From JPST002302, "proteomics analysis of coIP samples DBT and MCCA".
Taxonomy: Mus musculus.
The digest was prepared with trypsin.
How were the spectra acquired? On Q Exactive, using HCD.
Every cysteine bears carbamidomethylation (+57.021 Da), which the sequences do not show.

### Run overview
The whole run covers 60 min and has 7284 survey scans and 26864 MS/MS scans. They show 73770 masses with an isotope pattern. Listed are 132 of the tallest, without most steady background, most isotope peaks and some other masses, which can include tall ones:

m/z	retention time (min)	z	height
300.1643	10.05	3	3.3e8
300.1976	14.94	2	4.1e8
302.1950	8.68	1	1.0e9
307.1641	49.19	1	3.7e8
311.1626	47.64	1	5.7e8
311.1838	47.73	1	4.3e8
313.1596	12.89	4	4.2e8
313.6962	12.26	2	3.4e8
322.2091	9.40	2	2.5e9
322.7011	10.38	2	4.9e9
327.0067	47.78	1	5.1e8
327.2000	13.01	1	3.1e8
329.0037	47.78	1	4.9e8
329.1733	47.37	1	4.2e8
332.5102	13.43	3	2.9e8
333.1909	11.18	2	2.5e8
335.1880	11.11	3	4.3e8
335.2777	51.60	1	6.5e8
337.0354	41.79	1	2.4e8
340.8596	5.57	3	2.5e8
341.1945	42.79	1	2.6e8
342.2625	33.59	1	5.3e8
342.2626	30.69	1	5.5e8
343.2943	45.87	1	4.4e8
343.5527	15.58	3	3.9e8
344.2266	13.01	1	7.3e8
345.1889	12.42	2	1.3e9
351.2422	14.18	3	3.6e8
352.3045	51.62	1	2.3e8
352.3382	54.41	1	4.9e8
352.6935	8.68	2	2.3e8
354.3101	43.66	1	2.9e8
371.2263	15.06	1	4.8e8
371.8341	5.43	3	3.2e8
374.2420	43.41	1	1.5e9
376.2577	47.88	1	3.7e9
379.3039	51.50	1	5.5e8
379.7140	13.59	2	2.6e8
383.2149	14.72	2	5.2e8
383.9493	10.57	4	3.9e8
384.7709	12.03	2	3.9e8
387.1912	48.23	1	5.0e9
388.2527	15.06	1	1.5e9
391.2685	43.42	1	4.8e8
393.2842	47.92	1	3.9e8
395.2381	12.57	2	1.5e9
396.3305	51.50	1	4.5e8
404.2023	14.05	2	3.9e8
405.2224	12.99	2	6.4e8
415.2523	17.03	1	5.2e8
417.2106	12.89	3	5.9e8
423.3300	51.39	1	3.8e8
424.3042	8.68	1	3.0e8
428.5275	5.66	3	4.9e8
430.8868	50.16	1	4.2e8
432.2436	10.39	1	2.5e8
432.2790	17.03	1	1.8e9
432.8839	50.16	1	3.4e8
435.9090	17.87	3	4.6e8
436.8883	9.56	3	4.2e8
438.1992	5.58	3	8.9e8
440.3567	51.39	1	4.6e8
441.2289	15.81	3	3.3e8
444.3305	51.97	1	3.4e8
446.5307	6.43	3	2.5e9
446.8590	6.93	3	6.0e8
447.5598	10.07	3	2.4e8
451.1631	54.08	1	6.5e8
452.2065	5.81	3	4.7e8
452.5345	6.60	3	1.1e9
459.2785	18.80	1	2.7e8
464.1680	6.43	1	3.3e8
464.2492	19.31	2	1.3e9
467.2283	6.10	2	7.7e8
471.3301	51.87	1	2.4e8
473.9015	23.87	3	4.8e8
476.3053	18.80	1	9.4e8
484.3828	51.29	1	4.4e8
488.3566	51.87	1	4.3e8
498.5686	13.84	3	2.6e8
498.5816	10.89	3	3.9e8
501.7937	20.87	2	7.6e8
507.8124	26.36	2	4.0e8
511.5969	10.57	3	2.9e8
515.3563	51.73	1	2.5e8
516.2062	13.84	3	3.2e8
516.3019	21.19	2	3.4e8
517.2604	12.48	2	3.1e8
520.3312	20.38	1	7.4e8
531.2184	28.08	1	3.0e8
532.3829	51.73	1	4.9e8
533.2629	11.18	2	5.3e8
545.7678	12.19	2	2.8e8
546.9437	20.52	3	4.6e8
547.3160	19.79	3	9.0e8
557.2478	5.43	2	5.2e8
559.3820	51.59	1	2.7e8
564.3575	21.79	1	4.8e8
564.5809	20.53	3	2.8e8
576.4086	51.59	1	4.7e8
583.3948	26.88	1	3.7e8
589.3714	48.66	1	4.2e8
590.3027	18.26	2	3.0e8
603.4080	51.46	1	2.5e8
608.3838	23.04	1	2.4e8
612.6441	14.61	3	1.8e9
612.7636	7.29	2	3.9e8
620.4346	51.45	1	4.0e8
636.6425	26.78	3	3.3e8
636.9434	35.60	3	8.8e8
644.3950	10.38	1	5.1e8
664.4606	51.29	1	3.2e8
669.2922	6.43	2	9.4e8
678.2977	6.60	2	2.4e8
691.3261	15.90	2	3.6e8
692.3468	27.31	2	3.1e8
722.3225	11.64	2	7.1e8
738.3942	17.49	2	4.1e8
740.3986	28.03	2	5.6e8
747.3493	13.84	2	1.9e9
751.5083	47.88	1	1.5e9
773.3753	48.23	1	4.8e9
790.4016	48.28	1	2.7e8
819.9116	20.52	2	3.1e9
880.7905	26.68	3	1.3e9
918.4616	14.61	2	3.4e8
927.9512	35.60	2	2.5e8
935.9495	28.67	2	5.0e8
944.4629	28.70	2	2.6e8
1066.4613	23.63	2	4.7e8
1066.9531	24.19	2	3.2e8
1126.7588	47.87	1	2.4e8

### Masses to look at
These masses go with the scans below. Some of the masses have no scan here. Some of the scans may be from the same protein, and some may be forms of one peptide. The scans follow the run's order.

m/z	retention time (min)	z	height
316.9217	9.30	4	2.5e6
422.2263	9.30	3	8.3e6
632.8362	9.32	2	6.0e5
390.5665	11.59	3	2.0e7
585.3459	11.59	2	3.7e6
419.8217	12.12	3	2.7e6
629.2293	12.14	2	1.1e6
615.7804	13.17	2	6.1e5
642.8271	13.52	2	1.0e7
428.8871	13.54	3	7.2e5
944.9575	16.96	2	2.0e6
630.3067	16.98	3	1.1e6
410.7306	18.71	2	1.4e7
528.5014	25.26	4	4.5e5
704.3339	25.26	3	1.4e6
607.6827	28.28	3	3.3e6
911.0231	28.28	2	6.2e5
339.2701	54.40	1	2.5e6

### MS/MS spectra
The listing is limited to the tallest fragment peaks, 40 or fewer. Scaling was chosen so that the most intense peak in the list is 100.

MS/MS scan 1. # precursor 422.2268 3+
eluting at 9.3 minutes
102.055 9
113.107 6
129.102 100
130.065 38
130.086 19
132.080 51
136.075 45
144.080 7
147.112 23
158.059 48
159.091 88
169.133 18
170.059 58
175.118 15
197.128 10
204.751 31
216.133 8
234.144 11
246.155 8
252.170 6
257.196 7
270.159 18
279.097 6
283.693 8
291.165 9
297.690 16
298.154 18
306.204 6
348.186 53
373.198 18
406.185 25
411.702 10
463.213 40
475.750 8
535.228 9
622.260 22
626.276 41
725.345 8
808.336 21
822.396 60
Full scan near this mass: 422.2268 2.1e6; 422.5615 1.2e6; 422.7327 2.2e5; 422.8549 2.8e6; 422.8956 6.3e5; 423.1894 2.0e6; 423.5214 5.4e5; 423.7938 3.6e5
Fragment annotation: y(1) +K (147.112) | y(2) +S (234.144) | y(3) +G (291.165) | y(4) +G (348.186) | y(5) +D (463.213) | y(6) +Y (626.276) | y(7) +V (725.345) | y(8) +P (822.396) | y(8)^2 (411.702) | y(9)^2 +K (475.750) | y(1)-H2O (129.102) | y(1)-NH3 (130.086) | y(2)-H2O (216.133) | b(2)-NH3 (298.154) | internal-PV-CO (169.133) | internal-PV (197.128) | internal-KK (257.196) | internal-YD (279.097) | Imm-Y (136.075) | Imm-W (159.091)
Leading candidate: WKKPVYDGGSK - 0.99
Protein: Titin (Ttn, A2ASS6)
Likely interfering peptide: NTDKWSECAR (3+, m/z 422.85): y(1) (175.118) | y(2) (246.155) | y(3) (406.185) | y(4) (535.228) | y(5) (622.260) | y(6) (808.336)

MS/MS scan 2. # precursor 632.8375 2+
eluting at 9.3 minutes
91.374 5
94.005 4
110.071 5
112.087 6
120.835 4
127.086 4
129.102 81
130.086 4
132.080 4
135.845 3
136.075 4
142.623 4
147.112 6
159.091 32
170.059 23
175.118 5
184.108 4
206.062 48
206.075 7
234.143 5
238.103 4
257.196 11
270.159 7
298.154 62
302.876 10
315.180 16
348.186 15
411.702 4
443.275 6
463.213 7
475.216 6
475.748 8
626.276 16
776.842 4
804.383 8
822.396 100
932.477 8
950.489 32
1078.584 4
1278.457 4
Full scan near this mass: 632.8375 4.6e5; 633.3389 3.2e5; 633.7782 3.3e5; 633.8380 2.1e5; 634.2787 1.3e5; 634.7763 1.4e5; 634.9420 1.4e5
The same neutral mass as scan 1, at another charge and at about the same time. The peaks in common include that scan's y(1), y(2), y(4), y(5), y(6), y(8), y(8)^2 and y(9)^2.
Fragment annotation: y(1) +K (147.112) | y(2) +S (234.143) | y(4) +GG (348.186) | y(5) +D (463.213) | y(6) +Y (626.276) | y(8) +PV (822.396) | y(8)^2 (411.702) | y(9) +K (950.489) | y(9)^2 (475.748) | y(10) +K (1078.584) | b(2) +WK (315.180) | b(3) +K (443.275) | y(1)-H2O (129.102) | y(1)-NH3 (130.086) | y(8)-H2O (804.383) | y(9)-H2O (932.477) | b(2)-NH3 (298.154) | internal-KK (257.196) | internal-PVYD (475.216) | Imm-Y (136.075) | Imm-W (159.091)
Leading candidate: WKKPVYDGGSK - 0.99
Protein: Titin (Ttn, A2ASS6)

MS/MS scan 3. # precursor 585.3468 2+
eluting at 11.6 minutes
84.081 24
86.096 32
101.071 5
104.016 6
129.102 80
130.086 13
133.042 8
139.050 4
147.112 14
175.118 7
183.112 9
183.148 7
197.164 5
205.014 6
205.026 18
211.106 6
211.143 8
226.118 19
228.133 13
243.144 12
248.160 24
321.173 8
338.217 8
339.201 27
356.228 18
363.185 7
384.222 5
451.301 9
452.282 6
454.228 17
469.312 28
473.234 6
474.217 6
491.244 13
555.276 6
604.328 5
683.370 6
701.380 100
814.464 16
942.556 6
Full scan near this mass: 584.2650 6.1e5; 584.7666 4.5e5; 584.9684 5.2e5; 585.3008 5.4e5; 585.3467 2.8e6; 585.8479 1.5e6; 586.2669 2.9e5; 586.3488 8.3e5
Fragment annotation: y(1) +K (147.112) | y(2) +T (248.160) | y(3) +D (363.185) | y(4) +Q (491.244) | y(5) +I (604.328) | y(6) +P (701.380) | y(7) +I (814.464) | y(8) +K (942.556) | b(2) +LN (228.133) | b(3) +K (356.228) | b(4) +I (469.312) | y(1)-H2O (129.102) | y(1)-NH3 (130.086) | y(4)-H2O (473.234) | y(4)-NH3 (474.217) | y(6)-H2O (683.370) | b(2)-NH3 (211.106) | b(3)-H2O (338.217) | b(3)-NH3 (339.201) | b(4)-H2O (451.301) | b(4)-NH3 (452.282) | internal-IP-CO (183.148) | internal-IP (211.143) | internal-NK (243.144) | internal-PIQD (454.228) | internal-PIQDT (555.276) | Imm-K-NH3 (84.081) | Imm-L/I (86.096) | Imm-Q (101.071)
Leading candidate: LNKIPIQDTK - 0.99
Protein: Titin (Ttn, A2ASS6)

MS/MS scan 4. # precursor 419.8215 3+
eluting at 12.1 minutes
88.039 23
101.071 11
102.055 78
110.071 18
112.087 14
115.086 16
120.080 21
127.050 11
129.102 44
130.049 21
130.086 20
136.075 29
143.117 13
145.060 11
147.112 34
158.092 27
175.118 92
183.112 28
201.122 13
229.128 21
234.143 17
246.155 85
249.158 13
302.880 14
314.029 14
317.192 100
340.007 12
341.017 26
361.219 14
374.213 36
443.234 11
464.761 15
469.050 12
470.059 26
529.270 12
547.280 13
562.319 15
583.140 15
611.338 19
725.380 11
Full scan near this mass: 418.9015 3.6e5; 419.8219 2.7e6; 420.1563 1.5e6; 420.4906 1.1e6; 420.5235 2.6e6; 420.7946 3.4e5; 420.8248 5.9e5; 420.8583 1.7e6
Fragment annotation: y(1) +R (175.118) | y(2) +A (246.155) | y(3) +A (317.192) | y(5) +ET (547.280) | b(3) +D(fe)GN (340.007) | b(4) +E (469.050) | y(1)-NH3 (158.092) | y(2)-NH3 (229.128) | y(5)-H2O (529.270) | Imm-E (102.055) | Imm-R-NH3 (112.087)
Leading candidate: DGNELEETAAR and an iron(III) ion in place of three protons (+52.911 Da), position not fixed by the fragments - 0.90
Protein: Titin (Ttn, A2ASS6)

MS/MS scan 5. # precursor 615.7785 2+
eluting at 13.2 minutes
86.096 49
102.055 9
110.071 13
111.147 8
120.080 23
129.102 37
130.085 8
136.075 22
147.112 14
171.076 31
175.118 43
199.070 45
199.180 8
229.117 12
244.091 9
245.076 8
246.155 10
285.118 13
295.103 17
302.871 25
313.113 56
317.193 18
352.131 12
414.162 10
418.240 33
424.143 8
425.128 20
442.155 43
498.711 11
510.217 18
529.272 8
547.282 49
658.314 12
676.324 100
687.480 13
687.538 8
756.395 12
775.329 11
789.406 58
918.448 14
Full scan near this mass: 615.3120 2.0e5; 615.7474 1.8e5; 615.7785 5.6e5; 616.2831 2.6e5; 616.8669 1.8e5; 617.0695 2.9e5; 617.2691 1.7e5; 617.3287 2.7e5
Against scan 4, this peptide measures about 26.90 Da lighter. Recurring here: that scan's y(1), y(2), y(3) and y(5). Shifted by that mass: scan 4's b(3) to 313.113, b(4) to 442.155.
Fragment annotation: y(1) +R (175.118) | y(2) +A (246.155) | y(3) +A (317.193) | y(4) +T (418.240) | y(5) +E (547.282) | y(6) +E (676.324) | y(7) +L (789.406) | y(8) +E (918.448) | b(2) +(+26)-DG (199.070) | b(3) +N (313.113) | b(4) +E (442.155) | y(5)-H2O (529.272) | y(6)-H2O (658.314) | b(3)-H2O (295.103) | b(4)-H2O (424.143) | b(4)-NH3 (425.128) | a(2) (171.076) | a(3) (285.118) | a(4) (414.162) | internal-NE (244.091) | Imm-L/I (86.096) | Imm-E (102.055)
Leading candidate: (+26)-DGNELEETAAR - 0.80
Protein: Titin (Ttn, A2ASS6), if the peptide is right

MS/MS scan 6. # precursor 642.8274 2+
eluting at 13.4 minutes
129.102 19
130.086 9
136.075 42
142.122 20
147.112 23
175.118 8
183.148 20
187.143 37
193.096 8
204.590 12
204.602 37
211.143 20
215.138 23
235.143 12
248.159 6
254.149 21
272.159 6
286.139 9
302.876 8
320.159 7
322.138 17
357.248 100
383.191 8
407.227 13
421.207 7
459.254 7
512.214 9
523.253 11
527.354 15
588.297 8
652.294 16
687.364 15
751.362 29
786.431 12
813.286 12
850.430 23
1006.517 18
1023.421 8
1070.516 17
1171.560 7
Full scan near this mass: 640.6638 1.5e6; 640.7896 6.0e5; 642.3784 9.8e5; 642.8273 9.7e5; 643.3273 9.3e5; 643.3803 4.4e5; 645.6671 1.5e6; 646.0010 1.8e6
Fragment annotation: y(1) +K (147.112) | y(2) +T (248.159) | y(4) +M(ox)Q (523.253) | y(5) +E (652.294) | y(6) +V (751.362) | y(7) +V (850.430) | y(9) +GY (1070.516) | y(10) +T (1171.560) | b(2) +IT (215.138) | b(3) +G (272.159) | y(1)-H2O (129.102) | y(1)-NH3 (130.086) | y(4)-CH4SO (459.254) | y(5)-CH4SO (588.297) | y(6)-CH4SO (687.364) | y(7)-CH4SO (786.431) | y(9)-CH4SO (1006.517) | b(3)-H2O (254.149) | a(2) (187.143) | internal-GYV (320.159) | internal-TGY (322.138) | internal-TGYV (421.207) | Imm-Y (136.075)
Leading candidate: ITGYVVEM(ox)QTK - 0.99
Protein: Titin (Ttn, A2ASS6)

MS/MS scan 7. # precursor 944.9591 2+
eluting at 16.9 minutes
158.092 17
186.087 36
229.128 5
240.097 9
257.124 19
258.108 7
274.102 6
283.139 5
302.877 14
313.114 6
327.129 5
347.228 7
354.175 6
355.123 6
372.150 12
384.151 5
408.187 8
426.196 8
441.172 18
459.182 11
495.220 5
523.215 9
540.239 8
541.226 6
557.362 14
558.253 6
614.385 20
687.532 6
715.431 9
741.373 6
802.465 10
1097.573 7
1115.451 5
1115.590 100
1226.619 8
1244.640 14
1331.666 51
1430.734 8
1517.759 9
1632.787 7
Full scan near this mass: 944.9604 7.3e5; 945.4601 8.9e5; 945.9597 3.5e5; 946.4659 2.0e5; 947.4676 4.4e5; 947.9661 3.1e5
Fragment annotation: y(3) +TVK (347.228) | y(5) +PI (557.362) | y(6) +G (614.385) | y(7) +T (715.431) | y(8) +S (802.465) | y(11) +PSE (1115.590) | y(12) +E (1244.640) | y(13) +S (1331.666) | y(14) +V (1430.734) | y(15) +S (1517.759) | y(16) +D (1632.787) | b(2) +NA (186.087) | b(3) +A (257.124) | b(4) +D (372.150) | b(5) +S (459.182) | b(6) +V (558.253) | y(11)-H2O (1097.573) | y(12)-H2O (1226.619) | b(3)-NH3 (240.097) | b(4)-NH3 (355.123) | b(5)-H2O (441.172) | b(6)-H2O (540.239) | b(6)-NH3 (541.226) | a(2) (158.092) | a(3) (229.128) | internal-AAD (258.108) | internal-ADS (274.102)
Leading candidate: NAADSVSEPSESTGPITVK - 0.99
Protein: Titin (Ttn, A2ASS6)

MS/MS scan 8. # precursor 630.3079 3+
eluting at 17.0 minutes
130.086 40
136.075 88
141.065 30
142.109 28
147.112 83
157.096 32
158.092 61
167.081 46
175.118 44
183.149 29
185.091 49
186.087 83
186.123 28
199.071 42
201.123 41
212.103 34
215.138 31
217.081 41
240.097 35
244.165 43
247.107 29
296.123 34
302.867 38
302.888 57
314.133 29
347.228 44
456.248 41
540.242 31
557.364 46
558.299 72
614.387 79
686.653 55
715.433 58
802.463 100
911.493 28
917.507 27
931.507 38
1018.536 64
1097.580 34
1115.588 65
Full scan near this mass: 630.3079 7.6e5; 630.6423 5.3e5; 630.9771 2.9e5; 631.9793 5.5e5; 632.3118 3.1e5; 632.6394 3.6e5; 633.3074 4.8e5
The same neutral mass as scan 7, in a different charge state and at about the same time. Shared peaks include scan 7's b(2), y(3), y(5), y(6), y(7), y(8) and y(11).
Fragment annotation: y(1) +K (147.112) | y(3) +TV (347.228) | y(5) +PI (557.364) | y(6) +G (614.387) | y(7) +T (715.433) | y(8) +S (802.463) | y(9) +E (931.507) | y(10) +S (1018.536) | y(11) +P (1115.588) | y(11)^2 (558.299) | b(2) +NA (186.087) | y(1)-NH3 (130.086) | y(11)-H2O (1097.580) | b(3)-NH3 (240.097) | b(6)-H2O (540.242) | a(2) (158.092) | internal-PS-CO (157.096) | internal-PS-H2O (167.081) | internal-PS (185.091) | internal-SE-H2O (199.071) | internal-TV (201.123) | internal-IT (215.138) | internal-SE (217.081) | internal-SEP-H2O (296.123) | internal-SEP (314.133)
Leading candidate: NAADSVSEPSESTGPITVK - 0.99
Protein: Titin (Ttn, A2ASS6)

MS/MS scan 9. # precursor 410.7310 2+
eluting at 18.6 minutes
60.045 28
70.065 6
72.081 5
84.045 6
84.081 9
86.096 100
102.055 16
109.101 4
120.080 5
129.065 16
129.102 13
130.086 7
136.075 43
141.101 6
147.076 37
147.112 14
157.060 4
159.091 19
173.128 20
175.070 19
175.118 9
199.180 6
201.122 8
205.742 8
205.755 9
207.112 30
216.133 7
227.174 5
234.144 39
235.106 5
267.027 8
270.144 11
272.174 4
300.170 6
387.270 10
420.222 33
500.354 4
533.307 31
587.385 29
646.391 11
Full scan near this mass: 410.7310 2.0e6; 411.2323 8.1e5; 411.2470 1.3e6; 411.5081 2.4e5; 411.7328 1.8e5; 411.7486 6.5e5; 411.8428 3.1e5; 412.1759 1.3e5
Fragment annotation: y(1) +K (147.112) | y(2) +S (234.144) | y(3) +W (420.222) | y(4) +L (533.307) | y(5) +I (646.391) | b(2) +SS (175.070) | y(1)-H2O (129.102) | y(1)-NH3 (130.086) | y(2)-H2O (216.133) | b(2)-H2O (157.060) | b(3)-H2O (270.144) | a(1) (60.045) | a(2) (147.076) | internal-SI-CO (173.128) | internal-IL-CO (199.180) | internal-SI (201.122) | internal-IL (227.174) | internal-LW-CO (272.174) | internal-LW (300.170) | Imm-K-NH3 (84.081) | Imm-L/I (86.096) | Imm-W (159.091)
Leading candidate: SSILWSK - 0.99
Protein: Titin (Ttn, A2ASS6)

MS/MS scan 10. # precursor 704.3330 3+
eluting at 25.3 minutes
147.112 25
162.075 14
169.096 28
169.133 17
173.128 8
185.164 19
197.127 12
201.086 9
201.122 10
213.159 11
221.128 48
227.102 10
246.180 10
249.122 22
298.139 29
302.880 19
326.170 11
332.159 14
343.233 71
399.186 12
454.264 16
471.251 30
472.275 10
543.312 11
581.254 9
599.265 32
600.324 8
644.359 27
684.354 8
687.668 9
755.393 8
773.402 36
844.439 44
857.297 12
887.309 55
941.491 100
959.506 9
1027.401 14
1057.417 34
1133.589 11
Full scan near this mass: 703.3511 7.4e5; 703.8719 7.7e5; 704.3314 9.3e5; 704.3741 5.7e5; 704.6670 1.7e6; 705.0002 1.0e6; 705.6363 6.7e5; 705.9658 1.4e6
Fragment annotation: y(1) +K (147.112) | y(2) +V (246.180) | y(3) +P (343.233) | y(4) +E (472.275) | y(5) +A (543.312) | y(6) +T (644.359) | y(7) +E (773.402) | y(8) +A (844.439) | y(9) +P (941.491) | y(9)^2 (471.251) | b(2) +VL (213.159) | b(8) (887.309) | b(10) +IG (1057.417) | y(4)-H2O (454.264) | y(7)-H2O (755.393) | a(2) (185.164) | internal-PA (169.096) | internal-PV-CO (169.133) | internal-PV (197.127) | internal-AE (201.086) | internal-EP (227.102) | internal-PAE (298.139) | internal-EPV (326.170) | internal-PAET (399.186) | internal-PAETAE (599.265)
Leading candidate: VLASNEYGIGLPAETAEPVK and an iron(III) ion in place of three protons (+52.911 Da), position not fixed by the fragments - 0.90
Protein: Titin (Ttn, A2ASS6)

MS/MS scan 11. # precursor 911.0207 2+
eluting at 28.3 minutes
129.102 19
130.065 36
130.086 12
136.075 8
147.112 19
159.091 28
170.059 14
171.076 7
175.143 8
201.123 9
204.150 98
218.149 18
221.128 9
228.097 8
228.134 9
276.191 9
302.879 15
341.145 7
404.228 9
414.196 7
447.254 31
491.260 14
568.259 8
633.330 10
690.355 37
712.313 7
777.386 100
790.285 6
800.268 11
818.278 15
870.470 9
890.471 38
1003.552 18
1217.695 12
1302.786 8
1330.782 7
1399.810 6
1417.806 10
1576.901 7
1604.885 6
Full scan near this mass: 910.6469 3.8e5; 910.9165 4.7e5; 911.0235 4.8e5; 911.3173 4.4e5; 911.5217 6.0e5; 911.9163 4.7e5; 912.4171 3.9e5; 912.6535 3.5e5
Fragment annotation: y(1) +K (147.112) | y(2) +A (218.149) | y(3) +W (404.228) | y(4) +S (491.260) | b(2) +IN (228.134) | b(4) +AD (414.196) | b(12) (1217.695) | b(13) +I (1330.782) | b(14) +S (1417.806) | y(1)-H2O (129.102) | y(1)-NH3 (130.086) | y(2)-NH3 (201.123) | b(14)-H2O (1399.810) | a(13) (1302.786) | Imm-W (159.091)
Leading candidate: INADIAGRPLPVISWAK - 0.90
Protein: Titin (Ttn, A2ASS6)

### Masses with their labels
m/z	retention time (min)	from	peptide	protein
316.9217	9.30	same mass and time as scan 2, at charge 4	WKKPVYDGGSK	Ttn
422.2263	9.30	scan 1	WKKPVYDGGSK	Ttn
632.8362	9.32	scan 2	WKKPVYDGGSK	Ttn
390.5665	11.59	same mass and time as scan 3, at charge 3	LNKIPIQDTK	Ttn
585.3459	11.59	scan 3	LNKIPIQDTK	Ttn
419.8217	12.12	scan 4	DGNELEETAAR plus an iron(III) ion in place of three protons (+52.911 Da), site not determined	Ttn
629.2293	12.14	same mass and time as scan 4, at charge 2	DGNELEETAAR and an iron(III) ion in place of three protons (+52.911 Da), position not fixed by the fragments	Ttn
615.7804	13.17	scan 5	(+26)-DGNELEETAAR (uncertain)	Ttn, if the peptide is right
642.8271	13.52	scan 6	ITGYVVEM(ox)QTK	Ttn
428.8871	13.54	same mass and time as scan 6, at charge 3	ITGYVVEM(ox)QTK	Ttn
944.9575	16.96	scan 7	NAADSVSEPSESTGPITVK	Ttn
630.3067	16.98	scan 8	NAADSVSEPSESTGPITVK	Ttn
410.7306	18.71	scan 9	SSILWSK	Ttn
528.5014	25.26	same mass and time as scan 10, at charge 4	VLASNEYGIGLPAETAEPVK + an iron(III) ion in place of three protons (+52.911 Da) (site open)	Ttn
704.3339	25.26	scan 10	VLASNEYGIGLPAETAEPVK and an iron(III) ion in place of three protons (+52.911 Da), position not fixed by the fragments	Ttn
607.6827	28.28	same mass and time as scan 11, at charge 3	INADIAGRPLPVISWAK	Ttn
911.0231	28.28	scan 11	INADIAGRPLPVISWAK	Ttn
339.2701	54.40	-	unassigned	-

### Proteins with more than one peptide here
- Scans 1, 2, 3, 4, 6, 7, 8, 9, 10 and 11: 8 peptides of Titin (Ttn, A2ASS6). These scans cover residues 26343-26352, 26412-26422, 26533-26543, 27061-27080, 27116-27126, 27418-27424, 27552-27570 and 27598-27614 of its 35213 residues. Scan 5 may belong here too.